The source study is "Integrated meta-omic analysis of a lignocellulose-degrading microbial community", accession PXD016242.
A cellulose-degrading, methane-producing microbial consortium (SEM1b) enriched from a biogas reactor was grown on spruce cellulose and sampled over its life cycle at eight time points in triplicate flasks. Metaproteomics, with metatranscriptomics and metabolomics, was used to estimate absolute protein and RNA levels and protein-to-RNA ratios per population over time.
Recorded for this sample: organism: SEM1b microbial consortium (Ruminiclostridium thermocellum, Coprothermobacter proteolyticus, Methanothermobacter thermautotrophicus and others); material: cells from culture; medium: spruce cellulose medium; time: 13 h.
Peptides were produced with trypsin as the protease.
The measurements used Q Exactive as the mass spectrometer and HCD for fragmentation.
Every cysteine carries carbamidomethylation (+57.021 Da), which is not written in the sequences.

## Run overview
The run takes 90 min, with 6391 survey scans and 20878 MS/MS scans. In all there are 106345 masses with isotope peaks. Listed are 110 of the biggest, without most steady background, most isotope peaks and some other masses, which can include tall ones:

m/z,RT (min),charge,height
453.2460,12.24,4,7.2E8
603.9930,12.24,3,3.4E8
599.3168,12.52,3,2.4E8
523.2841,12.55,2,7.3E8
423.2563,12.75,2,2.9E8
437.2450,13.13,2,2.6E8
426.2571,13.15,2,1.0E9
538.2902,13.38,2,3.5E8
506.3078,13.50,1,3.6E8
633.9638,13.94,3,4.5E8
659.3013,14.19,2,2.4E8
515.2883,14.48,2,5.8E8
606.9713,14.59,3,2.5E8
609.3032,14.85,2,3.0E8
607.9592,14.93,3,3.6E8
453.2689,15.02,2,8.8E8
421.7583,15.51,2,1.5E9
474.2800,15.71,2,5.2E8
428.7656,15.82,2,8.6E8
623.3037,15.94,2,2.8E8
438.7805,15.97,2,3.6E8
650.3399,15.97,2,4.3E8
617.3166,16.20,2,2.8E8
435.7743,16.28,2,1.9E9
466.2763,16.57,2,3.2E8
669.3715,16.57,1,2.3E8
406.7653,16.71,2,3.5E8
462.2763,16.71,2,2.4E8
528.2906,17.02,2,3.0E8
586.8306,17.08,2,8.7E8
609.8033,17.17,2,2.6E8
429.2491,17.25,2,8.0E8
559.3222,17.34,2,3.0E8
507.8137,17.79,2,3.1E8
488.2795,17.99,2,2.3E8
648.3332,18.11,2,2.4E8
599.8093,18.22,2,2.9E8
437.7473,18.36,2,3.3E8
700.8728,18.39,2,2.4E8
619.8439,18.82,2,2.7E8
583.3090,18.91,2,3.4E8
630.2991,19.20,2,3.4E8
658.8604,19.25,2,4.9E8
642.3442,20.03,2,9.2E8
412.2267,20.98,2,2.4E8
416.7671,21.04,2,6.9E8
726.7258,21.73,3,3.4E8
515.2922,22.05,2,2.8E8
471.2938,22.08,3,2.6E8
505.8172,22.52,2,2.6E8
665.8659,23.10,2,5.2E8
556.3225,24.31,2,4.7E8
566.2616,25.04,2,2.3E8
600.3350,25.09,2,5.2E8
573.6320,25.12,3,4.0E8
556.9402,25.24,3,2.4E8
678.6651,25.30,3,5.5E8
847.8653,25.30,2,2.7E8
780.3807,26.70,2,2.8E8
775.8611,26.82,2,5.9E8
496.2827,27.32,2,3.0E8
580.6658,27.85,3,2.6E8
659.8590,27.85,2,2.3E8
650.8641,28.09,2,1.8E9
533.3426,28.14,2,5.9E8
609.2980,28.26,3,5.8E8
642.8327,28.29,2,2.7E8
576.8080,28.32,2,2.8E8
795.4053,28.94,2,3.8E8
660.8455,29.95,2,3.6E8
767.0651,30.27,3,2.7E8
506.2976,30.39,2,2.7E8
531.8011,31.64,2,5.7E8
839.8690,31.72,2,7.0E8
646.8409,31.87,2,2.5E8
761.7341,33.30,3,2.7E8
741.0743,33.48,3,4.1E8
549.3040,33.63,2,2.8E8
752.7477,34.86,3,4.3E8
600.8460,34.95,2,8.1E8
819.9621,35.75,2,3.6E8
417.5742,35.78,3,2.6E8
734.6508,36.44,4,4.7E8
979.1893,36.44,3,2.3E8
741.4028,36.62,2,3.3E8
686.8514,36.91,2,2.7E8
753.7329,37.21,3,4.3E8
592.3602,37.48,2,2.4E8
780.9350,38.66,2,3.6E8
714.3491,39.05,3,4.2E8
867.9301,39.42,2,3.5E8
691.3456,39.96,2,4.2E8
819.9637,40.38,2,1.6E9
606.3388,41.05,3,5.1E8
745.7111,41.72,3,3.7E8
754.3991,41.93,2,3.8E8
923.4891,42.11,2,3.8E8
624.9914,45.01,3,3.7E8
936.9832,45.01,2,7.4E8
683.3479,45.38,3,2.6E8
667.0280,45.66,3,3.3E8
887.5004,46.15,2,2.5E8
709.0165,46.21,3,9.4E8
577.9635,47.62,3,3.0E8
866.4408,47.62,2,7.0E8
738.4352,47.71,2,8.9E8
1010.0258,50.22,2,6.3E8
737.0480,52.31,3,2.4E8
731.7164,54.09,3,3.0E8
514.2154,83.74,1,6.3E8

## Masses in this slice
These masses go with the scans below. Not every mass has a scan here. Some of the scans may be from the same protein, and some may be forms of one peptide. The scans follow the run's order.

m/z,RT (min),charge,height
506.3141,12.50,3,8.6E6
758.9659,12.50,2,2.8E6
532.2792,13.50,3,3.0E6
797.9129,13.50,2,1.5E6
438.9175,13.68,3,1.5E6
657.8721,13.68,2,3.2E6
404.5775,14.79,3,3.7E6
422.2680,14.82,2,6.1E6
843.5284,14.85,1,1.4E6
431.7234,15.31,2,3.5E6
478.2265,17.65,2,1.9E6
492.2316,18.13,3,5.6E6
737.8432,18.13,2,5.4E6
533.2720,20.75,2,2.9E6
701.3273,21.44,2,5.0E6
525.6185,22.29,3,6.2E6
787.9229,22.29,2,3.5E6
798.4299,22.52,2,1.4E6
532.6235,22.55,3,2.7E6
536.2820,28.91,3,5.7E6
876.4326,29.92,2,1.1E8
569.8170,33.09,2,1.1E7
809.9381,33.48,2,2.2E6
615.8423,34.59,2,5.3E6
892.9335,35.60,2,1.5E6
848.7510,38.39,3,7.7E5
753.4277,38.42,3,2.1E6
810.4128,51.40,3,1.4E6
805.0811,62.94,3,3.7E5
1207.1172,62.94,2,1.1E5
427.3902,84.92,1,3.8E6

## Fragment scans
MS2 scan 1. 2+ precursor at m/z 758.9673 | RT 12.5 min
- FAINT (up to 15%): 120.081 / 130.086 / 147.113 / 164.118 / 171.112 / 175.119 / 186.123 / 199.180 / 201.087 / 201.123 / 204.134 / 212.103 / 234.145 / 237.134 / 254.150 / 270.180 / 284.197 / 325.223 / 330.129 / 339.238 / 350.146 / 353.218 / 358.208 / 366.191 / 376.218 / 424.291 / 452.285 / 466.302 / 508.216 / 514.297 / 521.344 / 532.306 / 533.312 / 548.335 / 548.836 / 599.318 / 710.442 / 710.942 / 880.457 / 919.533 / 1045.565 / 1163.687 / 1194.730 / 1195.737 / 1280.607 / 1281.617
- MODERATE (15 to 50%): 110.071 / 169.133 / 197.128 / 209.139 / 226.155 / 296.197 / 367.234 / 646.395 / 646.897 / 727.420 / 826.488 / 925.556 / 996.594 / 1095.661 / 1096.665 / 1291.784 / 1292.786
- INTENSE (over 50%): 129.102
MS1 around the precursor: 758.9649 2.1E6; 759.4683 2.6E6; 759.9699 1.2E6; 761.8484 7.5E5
Interpreted peaks: 129.102 is y1-H2O | 1292.786 is y13 isotope | 1291.784 is y13 | 226.155 is b2 | 996.594 is y10 | 646.897 is y13++ isotope | 646.395 is y13++ | 826.488 is y8 | 1096.665 is y11 isotope | 367.234 is internal PVVA | 1095.661 is y11 | 296.197 is internal PVV | 727.420 is y7 | 925.556 is y9 | 147.113 is y1 | 466.302 is internal PVVAV | 204.134 is y2 | 130.086 is y1-NH3 | 514.297 is y5 | 548.836 is y11++ isotope | 710.942 is y14++ isotope | 1195.737 is y12 isotope | 548.335 is y11++ | 1194.730 is y12 | 325.223 is internal KPV | 710.442 is y14++ | 270.180 is internal VVA | 186.123 is y2-H2O | 424.291 is internal KPVV | 521.344 is b5
ID: PKPVVAVVGRPNVGK, probability 0.99
Protein: GTPase Der (der, A3DE77, Acetivibrio thermocellus)

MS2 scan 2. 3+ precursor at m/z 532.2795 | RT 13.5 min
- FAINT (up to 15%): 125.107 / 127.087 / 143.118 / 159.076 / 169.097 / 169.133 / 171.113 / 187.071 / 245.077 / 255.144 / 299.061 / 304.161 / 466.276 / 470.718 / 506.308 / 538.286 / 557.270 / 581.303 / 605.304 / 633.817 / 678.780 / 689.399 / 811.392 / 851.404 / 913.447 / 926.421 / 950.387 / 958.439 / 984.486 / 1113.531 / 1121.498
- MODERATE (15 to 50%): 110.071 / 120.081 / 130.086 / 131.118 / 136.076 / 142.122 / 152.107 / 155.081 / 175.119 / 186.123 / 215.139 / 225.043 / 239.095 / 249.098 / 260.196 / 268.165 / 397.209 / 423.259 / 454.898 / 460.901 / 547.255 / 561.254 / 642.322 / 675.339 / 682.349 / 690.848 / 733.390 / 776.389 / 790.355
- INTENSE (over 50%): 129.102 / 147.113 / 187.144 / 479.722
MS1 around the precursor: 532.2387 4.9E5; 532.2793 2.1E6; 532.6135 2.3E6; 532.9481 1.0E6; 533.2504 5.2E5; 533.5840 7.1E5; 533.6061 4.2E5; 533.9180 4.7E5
Interpreted peaks: 129.102 is y1-H2O | 187.144 is a2 | 147.113 is y1 | 215.139 is b2 | 130.086 is y1-NH3 | 690.848 is y12++ | 460.901 is y12+++ | 136.076 is imm. Y | 642.322 is y11++ | 110.071 is imm. H | 260.196 is y2 | 268.165 is internal PGI | 776.389 is y6 | 675.339 is y5 | 423.259 is y3 | 397.209 is internal PGIE | 605.304 is internal PGIEAH | 913.447 is y7 | 984.486 is y8 | 1113.531 is y9 | 557.270 is y9++ | 538.286 is y4
ID: LTPGIEAHTHDYIK, probability 0.99
Protein: Diaminopimelate decarboxylase (lysA, F4LUY7, Tepidanaerobacter acetatoxydans)

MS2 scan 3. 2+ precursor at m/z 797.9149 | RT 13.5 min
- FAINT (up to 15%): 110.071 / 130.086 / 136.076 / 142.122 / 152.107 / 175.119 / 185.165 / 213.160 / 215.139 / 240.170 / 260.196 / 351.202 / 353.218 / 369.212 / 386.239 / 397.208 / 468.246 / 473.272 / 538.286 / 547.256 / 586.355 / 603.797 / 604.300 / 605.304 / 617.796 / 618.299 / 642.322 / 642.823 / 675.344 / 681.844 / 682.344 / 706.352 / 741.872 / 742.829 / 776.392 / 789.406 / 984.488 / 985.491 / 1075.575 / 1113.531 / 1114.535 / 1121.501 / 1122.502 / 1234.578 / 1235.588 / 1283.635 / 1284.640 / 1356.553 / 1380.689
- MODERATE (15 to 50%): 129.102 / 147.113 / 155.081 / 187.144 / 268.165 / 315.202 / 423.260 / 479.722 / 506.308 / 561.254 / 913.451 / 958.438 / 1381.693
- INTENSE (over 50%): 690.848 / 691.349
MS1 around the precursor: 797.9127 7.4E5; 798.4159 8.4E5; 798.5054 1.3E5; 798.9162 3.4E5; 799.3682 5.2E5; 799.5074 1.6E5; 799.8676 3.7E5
The same neutral mass as scan 2, at another charge and at about the same time. Shared peaks include that scan's y4, y5, y6, y7, y8, y9, y11++ and y12++.
Interpreted peaks: 691.349 is y12++ isotope | 690.848 is y12++ | 147.113 is y1 | 129.102 is y1-H2O | 187.144 is a2 | 1381.693 is y12 isotope | 423.260 is y3 | 913.451 is y7 | 268.165 is internal PGI | 215.139 is b2 | 682.344 is y12-H2O++ isotope | 260.196 is y2 | 1114.535 is y9 isotope | 1380.689 is y12 | 985.491 is y8 isotope | 130.086 is y1-NH3 | 397.208 is internal PGIE | 1113.531 is y9 | 984.488 is y8 | 776.392 is y6 | 681.844 is y12-H2O++ | 675.344 is y5 | 110.071 is imm. H | 1284.640 is y11 isotope | 605.304 is internal PGIEAH | 538.286 is y4 | 351.202 is b4-H2O | 468.246 is internal PGIEA | 789.406 is precursor-NH3++ | 369.212 is b4 | 1283.635 is y11 | 642.322 is y11++ | 136.076 is imm. Y
ID: LTPGIEAHTHDYIK, probability 0.99
Protein: Diaminopimelate decarboxylase (lysA, F4LUY7, Tepidanaerobacter acetatoxydans)

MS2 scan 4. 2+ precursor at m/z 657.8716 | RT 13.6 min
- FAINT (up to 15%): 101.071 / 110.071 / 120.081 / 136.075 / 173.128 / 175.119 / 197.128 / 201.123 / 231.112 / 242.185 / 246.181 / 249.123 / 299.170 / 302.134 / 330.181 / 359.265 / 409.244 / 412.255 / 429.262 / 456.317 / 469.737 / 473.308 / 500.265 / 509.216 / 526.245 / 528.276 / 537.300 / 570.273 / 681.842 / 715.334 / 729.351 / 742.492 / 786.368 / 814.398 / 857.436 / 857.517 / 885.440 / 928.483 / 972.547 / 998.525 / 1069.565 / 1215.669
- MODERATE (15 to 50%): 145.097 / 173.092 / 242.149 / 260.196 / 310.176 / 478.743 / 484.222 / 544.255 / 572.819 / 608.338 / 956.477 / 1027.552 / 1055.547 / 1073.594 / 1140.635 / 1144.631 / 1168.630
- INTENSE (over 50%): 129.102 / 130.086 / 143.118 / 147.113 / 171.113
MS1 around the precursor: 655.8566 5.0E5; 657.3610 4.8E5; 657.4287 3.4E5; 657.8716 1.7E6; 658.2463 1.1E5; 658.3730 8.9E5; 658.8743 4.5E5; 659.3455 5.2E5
Interpreted peaks: 171.113 is b2 | 147.113 is y1 | 143.118 is a2 | 129.102 is y1-H2O | 130.086 is y1-NH3 | 1055.547 is b10 | 956.477 is b9 | 260.196 is y2 | 1027.552 is a10 | 1144.631 is y10 | 1168.630 is b11 | 478.743 is b9++ | 608.338 is y11++ | 242.149 is b3 | 173.092 is internal AT | 1073.594 is y9 | 572.819 is y10++ | 145.097 is internal AT-CO | 1140.635 is a11 | 1215.669 is y11 | 857.517 is y7 | 742.492 is y6 | 972.547 is y8 | 469.737 is b9-H2O++ | 359.265 is y3 | 429.262 is y7++ | 928.483 is a9 | 242.185 is y2-H2O | 528.276 is b10++ | 729.351 is b7 | 537.300 is y9++ | 473.308 is y4
ID: VAATDDRINVIK, probability 0.99
Protein: Ion-translocating oxidoreductase complex subunit C (rnfC, A3DI53, Acetivibrio thermocellus)

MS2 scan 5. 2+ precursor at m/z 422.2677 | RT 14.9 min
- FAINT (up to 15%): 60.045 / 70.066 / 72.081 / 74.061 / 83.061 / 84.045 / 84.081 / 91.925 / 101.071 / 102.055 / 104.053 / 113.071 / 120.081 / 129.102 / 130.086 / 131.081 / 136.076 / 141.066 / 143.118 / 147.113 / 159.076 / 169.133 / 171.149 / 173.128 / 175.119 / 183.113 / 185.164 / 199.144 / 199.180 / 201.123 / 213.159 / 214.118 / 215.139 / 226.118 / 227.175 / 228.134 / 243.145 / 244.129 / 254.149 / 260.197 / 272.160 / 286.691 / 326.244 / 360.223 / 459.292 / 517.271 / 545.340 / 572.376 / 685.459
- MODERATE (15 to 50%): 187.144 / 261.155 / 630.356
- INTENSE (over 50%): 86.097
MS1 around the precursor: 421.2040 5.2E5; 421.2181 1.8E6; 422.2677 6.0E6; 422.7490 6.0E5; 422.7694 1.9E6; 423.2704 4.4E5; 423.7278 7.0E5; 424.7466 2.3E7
Interpreted peaks: 86.097 is imm. L/I | 261.155 is y2 | 459.292 is y4 | 129.102 is y1-H2O | 572.376 is y5 | 72.081 is imm. V | 173.128 is internal SI-CO | 131.081 is a2 | 147.113 is y1 | 199.180 is internal II-CO | 360.223 is y3 | 159.076 is b2 | 254.149 is b3-H2O | 84.081 is imm. K-NH3 | 213.159 is internal IV | 130.086 is y1-NH3 | 185.164 is internal IV-CO | 227.175 is internal II | 201.123 is internal SI | 244.129 is y2-NH3 | 243.145 is y2-H2O | 60.045 is imm. S | 272.160 is b3 | 685.459 is y6 | 326.244 is internal IIV | 214.118 is internal VN | 286.691 is y5++ | 171.149 is internal VV-CO | 183.113 is internal SI-H2O | 199.144 is internal VV | 141.066 is b2-H2O
ID: ASIIVVNK, probability 0.99
Protein: GTPase Der (der, A3DE77, Acetivibrio thermocellus)

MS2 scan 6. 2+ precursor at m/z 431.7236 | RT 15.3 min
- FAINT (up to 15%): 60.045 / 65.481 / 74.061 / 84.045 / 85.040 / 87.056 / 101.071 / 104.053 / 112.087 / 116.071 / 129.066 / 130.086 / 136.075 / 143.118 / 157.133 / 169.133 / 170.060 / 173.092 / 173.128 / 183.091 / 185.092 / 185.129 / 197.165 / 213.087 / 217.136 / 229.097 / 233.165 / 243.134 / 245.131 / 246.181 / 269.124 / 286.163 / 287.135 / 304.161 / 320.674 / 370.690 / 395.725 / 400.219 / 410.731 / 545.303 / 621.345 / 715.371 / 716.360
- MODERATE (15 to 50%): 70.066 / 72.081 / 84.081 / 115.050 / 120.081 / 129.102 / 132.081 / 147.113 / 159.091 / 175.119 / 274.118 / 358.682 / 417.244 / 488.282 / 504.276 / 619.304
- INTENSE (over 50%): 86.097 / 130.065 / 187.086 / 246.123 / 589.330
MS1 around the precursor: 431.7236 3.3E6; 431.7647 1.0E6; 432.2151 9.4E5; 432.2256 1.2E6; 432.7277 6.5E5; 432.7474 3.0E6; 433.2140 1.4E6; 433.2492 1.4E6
Interpreted peaks: 589.330 is y5 | 246.123 is a2 | 86.097 is imm. L/I | 175.119 is y1 | 488.282 is y4 | 274.118 is b2 | 417.244 is y3 | 159.091 is imm. W | 84.045 is imm. E-H2O | 74.061 is imm. T | 60.045 is a1 | 287.135 is y2-NH3 | 304.161 is y2 | 112.087 is imm. R-NH3 | 400.219 is y3-NH3 | 286.163 is y5-H2O++
ID: SWTAIER, probability 0.99
Protein: GTPase Der (der, A3DE77, Acetivibrio thermocellus)

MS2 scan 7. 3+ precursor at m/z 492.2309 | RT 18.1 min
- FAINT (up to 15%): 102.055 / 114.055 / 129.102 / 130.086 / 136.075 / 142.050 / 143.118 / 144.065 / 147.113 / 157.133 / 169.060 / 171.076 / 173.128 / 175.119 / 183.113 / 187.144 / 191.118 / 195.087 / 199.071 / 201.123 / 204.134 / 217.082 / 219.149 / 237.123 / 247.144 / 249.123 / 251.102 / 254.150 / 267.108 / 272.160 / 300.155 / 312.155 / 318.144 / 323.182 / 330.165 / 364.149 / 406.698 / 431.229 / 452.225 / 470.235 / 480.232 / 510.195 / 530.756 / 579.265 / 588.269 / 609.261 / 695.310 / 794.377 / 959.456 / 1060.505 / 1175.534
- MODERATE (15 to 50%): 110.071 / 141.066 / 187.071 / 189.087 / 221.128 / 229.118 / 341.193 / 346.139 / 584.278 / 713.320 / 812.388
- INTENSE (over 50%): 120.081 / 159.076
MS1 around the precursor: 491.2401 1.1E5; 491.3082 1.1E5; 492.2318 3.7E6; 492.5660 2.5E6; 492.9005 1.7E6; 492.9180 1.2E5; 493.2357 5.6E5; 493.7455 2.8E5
Interpreted peaks: 159.076 is a2 | 120.081 is imm. F | 713.320 is y6 | 187.071 is b2 | 812.388 is y7 | 221.128 is internal TF-CO | 346.139 is internal DTF-H2O | 229.118 is internal ID | 341.193 is y3 | 584.278 is y5 | 189.087 is internal DT-CO | 110.071 is imm. H | 217.082 is internal DT | 219.149 is internal FV-CO | 201.123 is internal ID-CO | 204.134 is y2 | 959.456 is y8 | 480.232 is y8++ | 695.310 is y6-H2O | 249.123 is internal TF | 330.165 is internal IDT | 129.102 is y1-H2O | 199.071 is internal DT-H2O | 312.155 is internal IDT-H2O | 588.269 is y10++ | 364.149 is internal DTF | 147.113 is y1 | 247.144 is internal FV | 530.756 is y9++ | 470.235 is y4 | 406.698 is y7++ | 195.087 is internal HG | 579.265 is y10-H2O++ | 102.055 is imm. E | 1175.534 is y10 | 1060.505 is y9 | 323.182 is y3-H2O | 300.155 is b3 | 452.225 is y4-H2O | 267.108 is internal EH | 794.377 is y7-H2O | 130.086 is y1-NH3 | 510.195 is internal ENEH | 169.060 is b2-H2O | 272.160 is a3
ID: DAIDTFVENEHGK, probability 0.99
Protein: GTPase Der (der, A3DE77, Acetivibrio thermocellus)

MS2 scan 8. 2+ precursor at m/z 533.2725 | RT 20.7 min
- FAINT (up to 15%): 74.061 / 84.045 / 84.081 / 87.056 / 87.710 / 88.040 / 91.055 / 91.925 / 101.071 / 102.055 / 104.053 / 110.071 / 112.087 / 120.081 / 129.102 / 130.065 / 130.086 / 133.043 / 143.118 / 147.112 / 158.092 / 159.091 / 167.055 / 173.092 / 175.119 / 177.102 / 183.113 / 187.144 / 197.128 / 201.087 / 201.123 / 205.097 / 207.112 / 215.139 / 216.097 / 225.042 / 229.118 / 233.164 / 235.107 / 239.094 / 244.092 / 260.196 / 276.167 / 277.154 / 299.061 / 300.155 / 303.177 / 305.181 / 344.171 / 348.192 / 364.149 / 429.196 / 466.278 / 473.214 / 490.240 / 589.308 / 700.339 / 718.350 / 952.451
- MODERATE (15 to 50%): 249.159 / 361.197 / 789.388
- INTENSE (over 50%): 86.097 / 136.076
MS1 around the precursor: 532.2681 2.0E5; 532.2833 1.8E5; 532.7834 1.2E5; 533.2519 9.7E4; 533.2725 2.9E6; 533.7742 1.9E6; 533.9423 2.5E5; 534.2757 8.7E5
Interpreted peaks: 86.097 is imm. L/I | 136.076 is imm. Y | 789.388 is y6 | 249.159 is a2 | 361.197 is y2 | 952.451 is y7 | 277.154 is b2 | 175.119 is y1 | 589.308 is y4 | 718.350 is y5 | 102.055 is imm. E | 207.112 is internal YA-CO | 344.171 is y2-NH3 | 201.087 is internal AE | 490.240 is y3 | 235.107 is internal YA | 158.092 is y1-NH3 | 159.091 is imm. W | 84.045 is imm. E-H2O | 201.123 is internal EV-CO | 173.092 is internal AE-CO | 229.118 is internal EV | 429.196 is internal AEVE | 364.149 is internal YAE | 300.155 is internal AEV | 348.192 is b3 | 112.087 is imm. R-NH3 | 700.339 is y5-H2O | 473.214 is y3-NH3
ID: IYAEVEWR, probability 0.99
Protein: GTPase Der (der, A3DE77, Acetivibrio thermocellus)

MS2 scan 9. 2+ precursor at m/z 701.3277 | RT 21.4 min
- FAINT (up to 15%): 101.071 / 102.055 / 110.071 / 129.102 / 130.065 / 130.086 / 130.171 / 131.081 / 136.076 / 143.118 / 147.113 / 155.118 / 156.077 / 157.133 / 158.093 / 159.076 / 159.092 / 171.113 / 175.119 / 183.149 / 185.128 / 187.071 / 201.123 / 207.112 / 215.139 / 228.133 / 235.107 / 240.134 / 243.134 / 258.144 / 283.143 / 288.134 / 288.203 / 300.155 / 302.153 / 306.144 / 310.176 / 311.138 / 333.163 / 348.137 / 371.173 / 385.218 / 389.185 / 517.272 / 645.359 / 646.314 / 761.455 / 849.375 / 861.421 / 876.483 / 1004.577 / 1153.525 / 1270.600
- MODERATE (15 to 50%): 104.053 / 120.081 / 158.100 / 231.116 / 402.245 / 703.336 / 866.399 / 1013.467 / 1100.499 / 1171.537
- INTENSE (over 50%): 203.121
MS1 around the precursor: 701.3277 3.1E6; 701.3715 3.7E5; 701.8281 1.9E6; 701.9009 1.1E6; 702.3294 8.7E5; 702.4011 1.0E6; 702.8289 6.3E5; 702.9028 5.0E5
Interpreted peaks: 203.121 is a2 | 231.116 is b2 | 1171.537 is y10 | 703.336 is y6 | 866.399 is y7 | 1100.499 is y9 | 104.053 is imm. M | 120.081 is imm. F | 1013.467 is y8 | 402.245 is y3 | 136.076 is imm. Y | 302.153 is b3 | 175.119 is y1 | 288.134 is internal ASF-H2O | 171.113 is internal VA | 517.272 is y4 | 371.173 is b4-H2O | 283.143 is internal FY-CO | 159.076 is internal AS | 207.112 is internal SF-CO | 143.118 is internal VA-CO | 646.314 is y5 | 240.134 is internal VAS-H2O | 102.055 is imm. E | 288.203 is y2 | 389.185 is b4 | 258.144 is internal VAS | 1153.525 is y10-H2O | 306.144 is internal ASF | 235.107 is internal SF | 1270.600 is y11 | 385.218 is y3-NH3 | 158.093 is y1-NH3 | 849.375 is y7-NH3 | 311.138 is internal FY | 228.133 is internal NI | 187.071 is internal GE | 131.081 is internal AS-CO
ID: MVASFYGEDNIR, probability 0.75

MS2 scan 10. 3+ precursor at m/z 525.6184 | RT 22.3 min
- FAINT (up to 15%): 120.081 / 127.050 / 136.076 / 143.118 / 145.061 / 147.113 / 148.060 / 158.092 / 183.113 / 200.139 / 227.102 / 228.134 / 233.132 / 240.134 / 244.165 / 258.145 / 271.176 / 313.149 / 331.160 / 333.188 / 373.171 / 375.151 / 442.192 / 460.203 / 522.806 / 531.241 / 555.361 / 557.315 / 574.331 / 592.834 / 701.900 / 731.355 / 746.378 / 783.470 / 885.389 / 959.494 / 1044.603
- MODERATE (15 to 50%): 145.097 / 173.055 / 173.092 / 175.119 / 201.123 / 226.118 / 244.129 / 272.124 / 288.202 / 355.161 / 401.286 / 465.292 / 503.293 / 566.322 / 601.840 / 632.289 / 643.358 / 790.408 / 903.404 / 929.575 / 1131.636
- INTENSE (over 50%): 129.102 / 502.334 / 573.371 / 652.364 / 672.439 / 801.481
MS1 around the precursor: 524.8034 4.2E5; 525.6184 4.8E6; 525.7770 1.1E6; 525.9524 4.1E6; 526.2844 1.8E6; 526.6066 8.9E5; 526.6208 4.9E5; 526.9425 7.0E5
Interpreted peaks: 573.371 is y5 | 652.364 is y12++ | 801.481 is y7 | 672.439 is y6 | 502.334 is y4 | 145.097 is internal TA-CO | 244.129 is a3 | 175.119 is y1 | 566.322 is y10++ | 601.840 is y11++ | 173.092 is internal TA | 173.055 is b2 | 272.124 is b3 | 465.292 is y8++ | 903.404 is b9 | 929.575 is y8 | 401.286 is y3 | 643.358 is y12-H2O++ | 288.202 is y2 | 1131.636 is y10 | 201.123 is internal VT | 355.161 is b4-H2O | 373.171 is b4 | 183.113 is internal VT-H2O | 460.203 is internal SDKE | 145.061 is a2 | 557.315 is y10-H2O++ | 271.176 is y2-NH3 | 1044.603 is y9 | 783.470 is y7-H2O | 375.151 is internal TASD | 592.834 is y11-H2O++ | 331.160 is internal SDK | 240.134 is internal KE-H2O | 701.900 is y13++ | 555.361 is y5-H2O | 158.092 is y1-NH3 | 531.241 is b6 | 313.149 is internal SDK-H2O | 885.389 is b9-H2O | 522.806 is y9++ | 258.145 is internal KE
ID: DGVTASDKEVATLLR, probability 0.99
Protein: GTPase Der (der, A3DE77, Acetivibrio thermocellus)

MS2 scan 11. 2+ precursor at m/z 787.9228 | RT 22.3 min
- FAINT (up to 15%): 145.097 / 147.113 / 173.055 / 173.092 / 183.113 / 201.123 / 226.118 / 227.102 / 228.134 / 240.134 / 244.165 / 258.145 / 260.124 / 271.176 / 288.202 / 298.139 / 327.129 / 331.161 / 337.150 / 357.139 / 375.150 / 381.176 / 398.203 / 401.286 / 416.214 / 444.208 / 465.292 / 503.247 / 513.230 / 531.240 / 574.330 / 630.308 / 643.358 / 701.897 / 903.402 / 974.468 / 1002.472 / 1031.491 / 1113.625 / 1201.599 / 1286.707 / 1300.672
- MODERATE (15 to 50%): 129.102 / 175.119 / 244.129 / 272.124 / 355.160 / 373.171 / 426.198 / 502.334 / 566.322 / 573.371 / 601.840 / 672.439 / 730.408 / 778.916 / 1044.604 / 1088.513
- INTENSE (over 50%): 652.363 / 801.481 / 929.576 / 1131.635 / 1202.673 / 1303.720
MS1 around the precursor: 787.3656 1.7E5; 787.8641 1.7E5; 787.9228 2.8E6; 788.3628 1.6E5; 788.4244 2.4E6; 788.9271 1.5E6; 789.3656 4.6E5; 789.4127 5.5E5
Same neutral mass as scan 10, in a different charge state and at about the same time. Recurring here: that scan's y8, y8++, y9, y10, y10++, y11++, y12++ and y13++.
Interpreted peaks: 1131.635 is y10 | 652.363 is y12++ | 1202.673 is y11 | 1303.720 is y12 | 801.481 is y7 | 929.576 is y8 | 272.124 is b3 | 672.439 is y6 | 1044.604 is y9 | 355.160 is b4-H2O | 175.119 is y1 | 573.371 is y5 | 730.408 is y14++ | 373.171 is b4 | 778.916 is precursor-H2O++ | 244.129 is a3 | 601.840 is y11++ | 426.198 is b5-H2O | 566.322 is y10++ | 502.334 is y4 | 173.055 is b2 | 173.092 is internal TA | 201.123 is internal VT | 643.358 is y12-H2O++ | 375.150 is internal TASD | 444.208 is b5 | 701.897 is y13++ | 465.292 is y8++ | 288.202 is y2 | 401.286 is y3 | 258.145 is internal KE | 145.097 is internal TA-CO | 903.402 is b9 | 1113.625 is y10-H2O | 1002.472 is b10 | 240.134 is internal KE-H2O | 183.113 is internal VT-H2O | 260.124 is internal TAS | 416.214 is a5 | 531.240 is b6 | 513.230 is b6-H2O | 271.176 is y2-NH3 | 331.161 is internal SDK | 503.247 is a6
ID: DGVTASDKEVATLLR, probability 0.99
Protein: GTPase Der (der, A3DE77, Acetivibrio thermocellus)

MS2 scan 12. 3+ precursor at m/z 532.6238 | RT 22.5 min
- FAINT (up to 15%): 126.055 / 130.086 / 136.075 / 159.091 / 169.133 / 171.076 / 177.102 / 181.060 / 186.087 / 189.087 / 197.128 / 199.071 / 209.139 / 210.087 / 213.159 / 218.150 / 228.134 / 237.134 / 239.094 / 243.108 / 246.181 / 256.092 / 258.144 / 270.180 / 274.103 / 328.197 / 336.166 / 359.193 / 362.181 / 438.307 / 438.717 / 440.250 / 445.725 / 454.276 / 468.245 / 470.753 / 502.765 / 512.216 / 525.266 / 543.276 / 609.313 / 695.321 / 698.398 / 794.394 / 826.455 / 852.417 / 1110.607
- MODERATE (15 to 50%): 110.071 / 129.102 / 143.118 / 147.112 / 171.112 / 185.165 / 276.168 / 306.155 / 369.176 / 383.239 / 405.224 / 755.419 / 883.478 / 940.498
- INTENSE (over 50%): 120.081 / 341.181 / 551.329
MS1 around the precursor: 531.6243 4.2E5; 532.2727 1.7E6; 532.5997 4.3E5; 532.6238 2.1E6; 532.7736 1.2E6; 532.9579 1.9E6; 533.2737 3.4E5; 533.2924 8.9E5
Interpreted peaks: 551.329 is y5 | 120.081 is imm. F | 143.118 is internal GL-CO | 940.498 is y10 | 755.419 is y7 | 185.165 is internal LV-CO | 369.176 is b4-H2O | 129.102 is y1-H2O | 306.155 is internal PAH | 383.239 is y3 | 405.224 is internal PAHV | 276.168 is y5++ | 110.071 is imm. H | 147.112 is y1 | 171.112 is internal GL | 883.478 is y9 | 698.398 is y6 | 237.134 is internal HV | 213.159 is internal LV | 525.266 is b6-H2O | 130.086 is y1-NH3 | 826.455 is y8 | 243.108 is internal GGAG | 199.071 is b2-H2O | 246.181 is y2 | 274.103 is b3 | 228.134 is internal GLG | 189.087 is a2 | 470.753 is y10++ | 468.245 is b5-H2O | 543.276 is b6 | 454.276 is y4 | 258.144 is internal SGL | 1110.607 is y12 | 256.092 is b3-H2O | 209.139 is internal HV-CO | 270.180 is internal GLV | 186.087 is internal GGA
ID: ESGLVGLGGAGFPAHVK, probability 0.99
Protein: Ion-translocating oxidoreductase complex subunit C (rnfC, A3DI53, Acetivibrio thermocellus)

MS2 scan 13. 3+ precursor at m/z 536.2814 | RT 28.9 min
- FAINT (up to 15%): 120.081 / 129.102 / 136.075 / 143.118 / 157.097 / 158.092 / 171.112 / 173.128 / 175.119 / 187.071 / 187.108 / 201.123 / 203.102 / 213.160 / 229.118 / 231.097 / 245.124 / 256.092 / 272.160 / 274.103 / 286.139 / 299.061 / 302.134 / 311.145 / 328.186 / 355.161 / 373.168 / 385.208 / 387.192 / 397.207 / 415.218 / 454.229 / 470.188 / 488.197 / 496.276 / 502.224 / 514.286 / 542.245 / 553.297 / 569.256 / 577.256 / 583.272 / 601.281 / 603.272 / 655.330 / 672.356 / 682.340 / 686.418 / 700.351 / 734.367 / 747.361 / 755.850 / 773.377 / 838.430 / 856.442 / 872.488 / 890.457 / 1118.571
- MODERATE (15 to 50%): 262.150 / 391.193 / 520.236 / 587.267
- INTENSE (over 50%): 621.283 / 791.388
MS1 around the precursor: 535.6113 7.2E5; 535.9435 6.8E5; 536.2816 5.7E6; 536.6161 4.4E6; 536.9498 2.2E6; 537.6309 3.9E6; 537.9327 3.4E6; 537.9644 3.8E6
Interpreted peaks: 201.123 is a2 | 129.102 is y1-H2O | 229.118 is b2 | 397.207 is b4-H2O | 328.186 is b3 | 136.075 is imm. Y | 415.218 is b4 | 496.276 is b5-H2O | 187.108 is y3++ | 514.286 is b5
ID: IN[Deamidated]VSVSDIYEIEPK, probability 0.55 or DSVLESKLETISER selected as M+1, probability 0.10
The evidence is split between these peptides.
Protein: Dockerin type 1 (Cthe_3132, A3DK48, Acetivibrio thermocellus), if the peptide is right

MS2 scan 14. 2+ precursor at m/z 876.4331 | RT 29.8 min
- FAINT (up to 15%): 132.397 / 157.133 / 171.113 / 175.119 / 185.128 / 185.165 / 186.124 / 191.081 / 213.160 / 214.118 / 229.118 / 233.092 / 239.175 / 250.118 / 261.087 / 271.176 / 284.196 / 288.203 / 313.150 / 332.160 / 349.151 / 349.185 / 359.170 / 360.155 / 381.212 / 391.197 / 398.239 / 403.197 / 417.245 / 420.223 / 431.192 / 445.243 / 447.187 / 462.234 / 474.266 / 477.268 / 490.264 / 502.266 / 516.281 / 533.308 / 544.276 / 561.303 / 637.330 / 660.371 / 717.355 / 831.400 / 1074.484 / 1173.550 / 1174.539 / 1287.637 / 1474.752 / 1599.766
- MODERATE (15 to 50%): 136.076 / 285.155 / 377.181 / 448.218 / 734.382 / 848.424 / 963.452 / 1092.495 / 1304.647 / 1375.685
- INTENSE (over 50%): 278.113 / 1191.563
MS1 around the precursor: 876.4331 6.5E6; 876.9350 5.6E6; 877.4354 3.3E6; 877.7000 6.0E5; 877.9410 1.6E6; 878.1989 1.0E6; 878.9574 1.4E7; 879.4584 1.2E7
Interpreted peaks: no ion series assigned
ID: no confident match

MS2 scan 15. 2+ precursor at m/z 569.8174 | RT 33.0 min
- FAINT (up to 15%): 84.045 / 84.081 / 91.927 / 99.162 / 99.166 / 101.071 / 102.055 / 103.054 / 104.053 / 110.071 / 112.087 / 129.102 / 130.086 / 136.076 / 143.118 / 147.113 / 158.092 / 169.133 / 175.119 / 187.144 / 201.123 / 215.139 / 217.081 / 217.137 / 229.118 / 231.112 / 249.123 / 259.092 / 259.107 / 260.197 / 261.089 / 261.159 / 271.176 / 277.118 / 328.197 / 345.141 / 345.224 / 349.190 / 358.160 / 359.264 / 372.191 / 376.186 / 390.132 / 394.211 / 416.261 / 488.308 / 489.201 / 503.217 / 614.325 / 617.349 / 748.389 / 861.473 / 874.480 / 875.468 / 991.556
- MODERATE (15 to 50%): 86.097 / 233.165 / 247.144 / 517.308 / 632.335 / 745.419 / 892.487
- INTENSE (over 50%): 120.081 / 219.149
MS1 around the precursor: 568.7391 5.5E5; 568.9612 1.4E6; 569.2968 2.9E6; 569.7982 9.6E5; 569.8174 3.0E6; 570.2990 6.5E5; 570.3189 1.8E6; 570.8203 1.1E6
Interpreted peaks: 120.081 is imm. F | 219.149 is a2 | 86.097 is imm. L/I | 892.487 is y8 | 247.144 is b2 | 632.335 is y6 | 517.308 is y5 | 745.419 is y7 | 233.165 is internal FI-CO | 175.119 is y1 | 394.211 is b3 | 261.159 is internal FI | 416.261 is y4 | 991.556 is y9 | 345.224 is y3 | 229.118 is internal ID | 271.176 is y2-NH3 | 614.325 is y6-H2O | 874.480 is y8-H2O | 158.092 is y1-NH3 | 201.123 is internal ID-CO | 328.197 is y3-NH3 | 376.186 is internal FID | 345.141 is internal DTAG | 112.087 is imm. R-NH3 | 217.081 is internal DT | 875.468 is y8-NH3
ID: FVFIDTAGIR, probability 0.99
Protein: GTPase Der (der, A3DE77, Acetivibrio thermocellus)

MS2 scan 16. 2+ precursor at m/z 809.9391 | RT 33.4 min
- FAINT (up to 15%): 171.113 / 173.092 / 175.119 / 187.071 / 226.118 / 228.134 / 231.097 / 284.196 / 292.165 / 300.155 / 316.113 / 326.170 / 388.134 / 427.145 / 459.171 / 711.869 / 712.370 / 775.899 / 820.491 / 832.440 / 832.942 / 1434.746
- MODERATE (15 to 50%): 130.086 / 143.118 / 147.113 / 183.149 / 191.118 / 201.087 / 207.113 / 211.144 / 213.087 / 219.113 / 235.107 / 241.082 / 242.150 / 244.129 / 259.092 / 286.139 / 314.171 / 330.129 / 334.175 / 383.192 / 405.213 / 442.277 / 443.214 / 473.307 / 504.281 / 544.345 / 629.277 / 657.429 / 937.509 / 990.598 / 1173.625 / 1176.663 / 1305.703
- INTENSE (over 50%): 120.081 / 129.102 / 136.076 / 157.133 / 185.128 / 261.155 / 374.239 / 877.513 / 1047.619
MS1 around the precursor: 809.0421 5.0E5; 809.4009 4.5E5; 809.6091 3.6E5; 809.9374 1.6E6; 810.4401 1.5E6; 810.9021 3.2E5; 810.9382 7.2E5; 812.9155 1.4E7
Interpreted peaks: 877.513 is y8 | 129.102 is y1-H2O | 185.128 is b2 | 374.239 is y3 | 261.155 is y2 | 157.133 is a2 | 136.076 is imm. Y | 1047.619 is y10 | 544.345 is y5 | 259.092 is internal EE | 201.087 is internal AE | 241.082 is internal EE-H2O | 473.307 is y4 | 314.171 is b3 | 147.113 is y1 | 330.129 is internal AEE | 405.213 is internal GYIA | 657.429 is y6 | 1176.663 is y11 | 334.175 is internal IGY | 1305.703 is y12 | 143.118 is internal GI-CO | 244.129 is y2-NH3 | 130.086 is y1-NH3 | 443.214 is b4 | 990.598 is y9 | 629.277 is b6 | 187.071 is internal EG | 171.113 is internal GI | 459.171 is internal AEEE | 231.097 is internal EE-CO | 173.092 is internal AE-CO | 388.134 is internal EEE | 820.491 is y7 | 1434.746 is y13 | 284.196 is internal IAV | 316.113 is internal EEG | 300.155 is internal EGI | 228.134 is internal LN
ID: IAEEEGIGYIAVLNK, probability 0.99
Protein: GTPase Der (engA, B5Y8P8, Coprothermobacter proteolyticus)

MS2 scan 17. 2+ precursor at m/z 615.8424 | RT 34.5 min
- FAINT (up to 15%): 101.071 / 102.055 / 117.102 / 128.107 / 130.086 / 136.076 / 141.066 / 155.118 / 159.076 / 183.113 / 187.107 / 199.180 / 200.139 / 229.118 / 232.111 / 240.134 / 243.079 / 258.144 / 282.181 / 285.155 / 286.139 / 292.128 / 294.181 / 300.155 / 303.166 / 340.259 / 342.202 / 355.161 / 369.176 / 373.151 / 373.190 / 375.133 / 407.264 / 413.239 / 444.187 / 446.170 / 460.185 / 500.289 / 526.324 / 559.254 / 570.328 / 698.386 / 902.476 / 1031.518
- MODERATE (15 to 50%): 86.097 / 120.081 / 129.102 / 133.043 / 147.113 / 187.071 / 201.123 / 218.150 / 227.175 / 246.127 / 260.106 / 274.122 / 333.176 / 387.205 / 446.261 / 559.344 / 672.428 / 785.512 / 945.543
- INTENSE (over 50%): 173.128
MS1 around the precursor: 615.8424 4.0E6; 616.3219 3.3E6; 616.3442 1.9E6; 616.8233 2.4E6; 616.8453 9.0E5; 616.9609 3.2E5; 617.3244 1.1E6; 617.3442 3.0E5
Interpreted peaks: 86.097 is imm. L/I | 218.150 is y2 | 672.428 is y6 | 333.176 is y3 | 559.344 is y5 | 201.123 is y2-NH3 | 785.512 is y7 | 129.102 is y1-H2O | 133.043 is imm. C(cam) | 945.543 is y8 | 147.113 is y1 | 187.071 is b2 | 446.261 is y4 | 387.205 is internal CLI | 274.122 is internal CL | 246.127 is internal CL-CO | 227.175 is internal LI | 260.106 is internal VC | 200.139 is y2-H2O | 199.180 is internal LI-CO | 159.076 is a2 | 286.139 is b3 | 130.086 is y1-NH3 | 500.289 is internal CLIL | 342.202 is internal LID | 373.190 is internal VCL | 340.259 is internal LIL | 413.239 is internal LIDA | 300.155 is internal IDA | 446.170 is b4 | 232.111 is internal VC-CO | 375.133 is internal DVC | 258.144 is a3 | 559.254 is b5 | 229.118 is internal ID
ID: ADVCLILIDAK, probability 0.99
Protein: GTPase Der (der, A3DE77, Acetivibrio thermocellus)

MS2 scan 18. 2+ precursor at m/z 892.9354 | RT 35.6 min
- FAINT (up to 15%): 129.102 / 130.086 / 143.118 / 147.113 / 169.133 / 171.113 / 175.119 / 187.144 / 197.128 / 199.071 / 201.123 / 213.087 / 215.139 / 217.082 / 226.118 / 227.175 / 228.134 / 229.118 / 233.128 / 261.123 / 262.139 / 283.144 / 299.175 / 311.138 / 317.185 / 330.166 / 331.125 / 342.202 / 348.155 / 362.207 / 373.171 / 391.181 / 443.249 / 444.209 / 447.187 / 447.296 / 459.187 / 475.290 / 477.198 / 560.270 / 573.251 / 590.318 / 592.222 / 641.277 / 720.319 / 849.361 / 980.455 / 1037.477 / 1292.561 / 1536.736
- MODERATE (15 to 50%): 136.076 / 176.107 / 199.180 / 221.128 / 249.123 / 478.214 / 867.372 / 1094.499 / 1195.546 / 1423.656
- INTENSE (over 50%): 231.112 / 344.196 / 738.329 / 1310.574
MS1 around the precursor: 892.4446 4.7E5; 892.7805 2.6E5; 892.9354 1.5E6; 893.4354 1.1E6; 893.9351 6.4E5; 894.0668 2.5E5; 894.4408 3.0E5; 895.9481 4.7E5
Interpreted peaks: 738.329 is y6 | 344.196 is b3-H2O | 231.112 is b2-H2O | 1310.574 is y12 | 249.123 is b2 | 1094.499 is y10 | 1195.546 is y11 | 478.214 is y4 | 221.128 is a2 | 136.076 is imm. Y | 199.180 is internal LI-CO | 867.372 is y7 | 1423.656 is y13 | 849.361 is y7-H2O | 592.222 is internal PYSED | 362.207 is b3 | 1037.477 is y9 | 215.139 is internal TL | 129.102 is y1-H2O | 262.139 is y2 | 720.319 is y6-H2O | 342.202 is internal LID | 227.175 is internal LI | 187.144 is internal TL-CO | 1292.561 is y12-H2O | 447.296 is a4 | 147.113 is y1 | 261.123 is internal PY | 217.082 is internal DT | 477.198 is internal EPYS | 980.455 is y8 | 233.128 is internal PY-CO | 373.171 is y3-H2O | 641.277 is y5 | 1536.736 is y14 | 348.155 is internal PYS | 391.181 is y3 | 130.086 is y1-NH3 | 331.125 is internal DTGG | 229.118 is internal ID | 443.249 is internal TLID | 197.128 is internal TL-H2O | 228.134 is internal GGI | 201.123 is internal ID-CO | 330.166 is internal IDT | 171.113 is internal GI | 199.071 is internal DT-H2O | 143.118 is internal GI-CO | 475.290 is b4 | 590.318 is b5
ID: FTLIDTGGIEPYSEDK, probability 0.99
Protein: GTPase Der (der, A3DE77, Acetivibrio thermocellus)

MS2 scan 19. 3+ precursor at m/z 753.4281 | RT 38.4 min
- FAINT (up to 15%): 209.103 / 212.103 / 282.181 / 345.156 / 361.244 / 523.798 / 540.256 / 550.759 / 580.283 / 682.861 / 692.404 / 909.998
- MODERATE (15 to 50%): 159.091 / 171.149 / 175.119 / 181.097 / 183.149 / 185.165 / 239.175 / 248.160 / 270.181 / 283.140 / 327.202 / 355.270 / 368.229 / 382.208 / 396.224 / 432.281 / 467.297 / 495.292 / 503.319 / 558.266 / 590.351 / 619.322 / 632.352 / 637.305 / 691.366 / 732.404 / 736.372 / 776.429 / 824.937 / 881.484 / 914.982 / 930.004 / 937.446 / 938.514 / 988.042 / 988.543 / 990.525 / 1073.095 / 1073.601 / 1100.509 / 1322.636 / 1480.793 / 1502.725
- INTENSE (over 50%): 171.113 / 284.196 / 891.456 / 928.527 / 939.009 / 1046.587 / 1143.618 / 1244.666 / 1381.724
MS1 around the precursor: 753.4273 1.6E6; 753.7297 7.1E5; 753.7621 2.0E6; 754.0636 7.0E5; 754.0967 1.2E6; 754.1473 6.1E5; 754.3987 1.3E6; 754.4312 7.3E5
Interpreted peaks: 284.196 is b3 | 939.009 is y19++ isotope | 1381.724 is y13 | 1244.666 is y12 | 171.113 is b2 | 1143.618 is y11 | 928.527 is y8 | 938.514 is y19++ | 1480.793 is y14 | 988.543 is y20++ isotope | 283.140 is internal GGPA | 988.042 is y20++ | 691.366 is y13++ | 732.404 is y6 | 1073.601 is y22++ isotope | 175.119 is y1 | 881.484 is y17++ | 619.322 is y5 | 1073.095 is y22++ | 327.202 is internal GLVG | 270.181 is internal GLV | 909.998 is y18++ | 282.181 is internal PAI | 212.103 is internal GGP
ID: IGLVGGPAIVHTGSAPVIAEMIR, probability 0.99
Protein: Ornithine cyclodeaminase (MTH_867, O26953, Methanothermobacter thermautotrophicus)

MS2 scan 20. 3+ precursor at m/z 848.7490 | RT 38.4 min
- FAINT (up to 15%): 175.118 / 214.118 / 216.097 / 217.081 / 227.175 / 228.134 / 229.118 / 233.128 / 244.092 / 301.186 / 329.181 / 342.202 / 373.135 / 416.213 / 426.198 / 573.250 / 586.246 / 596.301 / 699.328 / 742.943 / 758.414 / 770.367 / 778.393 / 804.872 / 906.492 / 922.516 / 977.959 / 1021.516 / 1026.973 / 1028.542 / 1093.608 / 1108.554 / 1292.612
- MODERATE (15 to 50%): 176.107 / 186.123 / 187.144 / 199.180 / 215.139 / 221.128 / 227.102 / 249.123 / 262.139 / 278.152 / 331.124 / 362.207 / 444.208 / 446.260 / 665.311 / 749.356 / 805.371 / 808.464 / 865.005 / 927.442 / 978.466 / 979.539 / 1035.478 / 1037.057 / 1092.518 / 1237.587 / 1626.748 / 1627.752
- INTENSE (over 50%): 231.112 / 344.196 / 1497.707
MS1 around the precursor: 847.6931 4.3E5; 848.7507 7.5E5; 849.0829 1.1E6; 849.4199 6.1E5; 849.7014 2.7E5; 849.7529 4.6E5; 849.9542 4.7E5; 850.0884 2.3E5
Compared with scan 18, this peptide measures about 759.37 Da heavier. Shared peaks include scan 18's b2 and b3. Moved by the same mass: scan 18's y1 to 906.492 (y7 here), y2 to 1021.516 (y8 here), y4 to 1237.587 (y10 here), y6 to 1497.707 (y12 here), y7 to 1626.748 (y13 here).
Interpreted peaks: 231.112 is b2-H2O | 344.196 is b3-H2O | 1497.707 is y12 | 749.356 is y12++ | 199.180 is internal LI-CO | 249.123 is b2 | 221.128 is a2 | 331.124 is internal DTGG | 665.311 is y5 | 1035.478 is y18++ | 215.139 is internal TL | 978.466 is y17++ isotope | 187.144 is internal TL-CO | 362.207 is b3 | 805.371 is y13-NH3++ | 1627.752 is y13 isotope | 1237.587 is y10 | 927.442 is y16++ | 227.102 is internal EP | 1626.748 is y13 | 278.152 is y2 | 804.872 is y13-H2O++ | 216.097 is internal TGG | 227.175 is internal LI | 778.393 is y6 | 906.492 is y7 | 329.181 is internal TGGI | 1026.973 is y18-NH3++ | 217.081 is internal DT | 342.202 is internal LID | 977.959 is y17++ | 1021.516 is y8 | 228.134 is internal GGI | 229.118 is internal ID
ID: FTLIDTGGIEPYSEDKIMQQMK, probability 0.99
Protein: GTPase Der (der, A3DE77, Acetivibrio thermocellus)

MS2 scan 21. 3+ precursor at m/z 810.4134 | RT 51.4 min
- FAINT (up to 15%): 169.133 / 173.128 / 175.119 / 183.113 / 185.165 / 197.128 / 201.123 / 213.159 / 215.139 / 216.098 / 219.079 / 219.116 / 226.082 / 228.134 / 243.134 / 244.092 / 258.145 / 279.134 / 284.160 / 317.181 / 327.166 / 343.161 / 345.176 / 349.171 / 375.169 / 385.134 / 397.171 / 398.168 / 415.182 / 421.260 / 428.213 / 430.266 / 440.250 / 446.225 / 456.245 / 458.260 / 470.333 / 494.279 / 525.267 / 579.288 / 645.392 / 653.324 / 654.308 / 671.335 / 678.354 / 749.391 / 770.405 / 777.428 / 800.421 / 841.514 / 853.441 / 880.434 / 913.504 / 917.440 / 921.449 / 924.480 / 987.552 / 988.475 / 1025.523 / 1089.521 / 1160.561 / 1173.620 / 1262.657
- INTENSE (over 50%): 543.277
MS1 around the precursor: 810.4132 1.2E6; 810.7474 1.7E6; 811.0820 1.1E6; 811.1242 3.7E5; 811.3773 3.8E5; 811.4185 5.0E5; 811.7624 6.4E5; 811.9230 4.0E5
Interpreted peaks: 543.277 is y5 | 446.225 is y4 | 654.308 is y6-NH3 | 800.421 is b8 | 397.171 is internal PPSD | 525.267 is y5-H2O | 343.161 is internal LND | 244.092 is internal NE | 458.260 is b5 | 228.134 is internal LN | 1089.521 is y10 | 345.176 is internal STGV | 917.440 is y8 | 770.405 is y7 | 201.123 is b2 | 988.475 is y9 | 913.504 is b9 | 653.324 is y6-H2O | 216.098 is internal NE-CO | 440.250 is b5-H2O | 671.335 is y6 | 430.266 is a5 | 213.159 is internal VL | 456.245 is internal LNDL | 173.128 is a2 | 226.082 is internal NE-H2O | 185.165 is internal VL-CO | 219.079 is internal AM[Oxidation] | 1160.561 is y11 | 183.113 is b2-H2O | 349.171 is y3 | 258.145 is internal TGV | 284.160 is b3-H2O | 375.169 is internal M[Oxidation]VQ | 853.441 is y8-CH4SO | 924.480 is y9-CH4SO | 1025.523 is y10-CH4SO | 327.166 is y6-H2O++ | 428.213 is y4-H2O
ID: ISTGVLNDLLNEATAM[Oxidation]VQPPSDK, probability 0.99
Protein: GTPase Der (der, A3DE77, Acetivibrio thermocellus)

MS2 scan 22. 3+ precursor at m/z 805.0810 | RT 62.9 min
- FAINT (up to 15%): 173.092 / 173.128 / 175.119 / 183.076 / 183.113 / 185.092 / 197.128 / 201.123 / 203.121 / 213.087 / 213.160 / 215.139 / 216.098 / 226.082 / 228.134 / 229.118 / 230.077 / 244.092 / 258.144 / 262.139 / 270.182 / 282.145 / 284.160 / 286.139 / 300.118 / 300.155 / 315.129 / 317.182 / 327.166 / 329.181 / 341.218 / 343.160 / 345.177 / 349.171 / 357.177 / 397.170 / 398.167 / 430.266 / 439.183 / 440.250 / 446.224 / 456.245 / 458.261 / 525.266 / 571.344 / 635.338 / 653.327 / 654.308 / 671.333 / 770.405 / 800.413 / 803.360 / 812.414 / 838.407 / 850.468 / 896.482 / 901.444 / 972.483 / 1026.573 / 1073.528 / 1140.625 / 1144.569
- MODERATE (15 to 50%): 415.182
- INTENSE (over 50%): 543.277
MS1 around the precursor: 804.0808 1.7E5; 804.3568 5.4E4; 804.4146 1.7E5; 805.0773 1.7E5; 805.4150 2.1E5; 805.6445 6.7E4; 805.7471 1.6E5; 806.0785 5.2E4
Relative to scan 21, the neutral mass is about 16.00 Da lighter. Recurring here: that scan's b2, b5, b8, y3, y4, y5, y6 and y7. Shifted by that mass: that scan's y8 to 901.444, y9 to 972.483, y10 to 1073.528, y11 to 1144.569.
Interpreted peaks: 543.277 is y5 | 446.224 is y4 | 654.308 is y6-NH3 | 1073.528 is y10 | 770.405 is y7 | 901.444 is y8 | 228.134 is internal LN | 972.483 is y9 | 343.160 is internal LND | 216.098 is internal NE-CO | 244.092 is internal NE | 525.266 is y5-H2O | 341.218 is internal LLN | 397.170 is internal PPSD | 458.261 is b5 | 201.123 is b2 | 345.177 is internal STGV | 800.413 is b8 | 653.327 is y6-H2O | 671.333 is y6 | 327.166 is y6-H2O++ | 440.250 is b5-H2O | 300.118 is internal PSD | 284.160 is b3-H2O | 226.082 is internal NE-H2O | 183.113 is b2-H2O | 357.177 is internal LNE | 1026.573 is b10 | 282.145 is internal PPS | 430.266 is a5 | 571.344 is b6 | 262.139 is y2 | 456.245 is internal LNDL | 173.128 is a2 | 213.160 is internal VL | 270.182 is internal GVL | 258.144 is internal TGV | 185.092 is internal PS | 315.129 is internal NEA | 349.171 is y3 | 1140.625 is b11 | 173.092 is internal AT | 229.118 is internal DL | 230.077 is internal ND | 1144.569 is y11
ID: ISTGVLNDLLNEATAMVQPPSDK, probability 0.99
Protein: GTPase Der (der, A3DE77, Acetivibrio thermocellus)

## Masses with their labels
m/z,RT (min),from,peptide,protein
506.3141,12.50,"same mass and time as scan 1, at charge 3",PKPVVAVVGRPNVGK,der
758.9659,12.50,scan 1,PKPVVAVVGRPNVGK,der
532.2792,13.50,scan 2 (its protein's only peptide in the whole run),LTPGIEAHTHDYIK,lysA (rests on one peptide)
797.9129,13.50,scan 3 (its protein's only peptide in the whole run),LTPGIEAHTHDYIK,lysA (rests on one peptide)
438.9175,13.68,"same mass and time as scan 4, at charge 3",VAATDDRINVIK,rnfC
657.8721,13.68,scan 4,VAATDDRINVIK,rnfC
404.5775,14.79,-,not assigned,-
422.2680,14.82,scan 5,ASIIVVNK,der
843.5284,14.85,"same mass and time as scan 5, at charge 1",ASIIVVNK,der
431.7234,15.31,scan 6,SWTAIER,der
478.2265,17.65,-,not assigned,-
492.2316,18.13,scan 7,DAIDTFVENEHGK,der
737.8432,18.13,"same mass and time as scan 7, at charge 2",DAIDTFVENEHGK,der
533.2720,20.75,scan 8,IYAEVEWR,der
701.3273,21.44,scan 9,MVASFYGEDNIR (uncertain),-
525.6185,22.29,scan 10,DGVTASDKEVATLLR,der
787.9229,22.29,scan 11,DGVTASDKEVATLLR,der
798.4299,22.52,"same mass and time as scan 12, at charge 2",ESGLVGLGGAGFPAHVK,rnfC
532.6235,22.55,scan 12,ESGLVGLGGAGFPAHVK,rnfC
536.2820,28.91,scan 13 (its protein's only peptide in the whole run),IN[Deamidated]VSVSDIYEIEPK (uncertain),"Dockerin type 1 (A3DK48), if the peptide is right (rests on one peptide)"
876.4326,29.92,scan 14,not assigned,-
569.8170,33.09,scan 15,FVFIDTAGIR,der
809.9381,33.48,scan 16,IAEEEGIGYIAVLNK,engA
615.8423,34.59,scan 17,ADVCLILIDAK,der
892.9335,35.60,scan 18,FTLIDTGGIEPYSEDK,der
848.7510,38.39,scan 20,FTLIDTGGIEPYSEDKIMQQMK,der
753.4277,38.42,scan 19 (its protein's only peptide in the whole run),IGLVGGPAIVHTGSAPVIAEMIR,MTH_867 (rests on one peptide)
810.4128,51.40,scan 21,ISTGVLNDLLNEATAM[Oxidation]VQPPSDK,der
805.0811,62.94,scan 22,ISTGVLNDLLNEATAMVQPPSDK,der
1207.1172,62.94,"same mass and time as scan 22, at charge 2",ISTGVLNDLLNEATAMVQPPSDK,der
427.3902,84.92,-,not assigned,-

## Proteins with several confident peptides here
- Scans 1, 5, 6, 7, 8, 10, 11, 15, 17, 18, 20, 21 and 22: 11 peptides of GTPase Der (der, A3DE77, Acetivibrio thermocellus). These scans cover residues 2-16, 42-49, 53-74, 95-109, 214-236, 253-270, 290-297 and 356-378 of its 440 residues.
- Scans 4 and 12: 2 peptides of Ion-translocating oxidoreductase complex subunit C (rnfC, A3DI53, Acetivibrio thermocellus). These scans cover residues 128-144 and 215-226 of its 439 residues.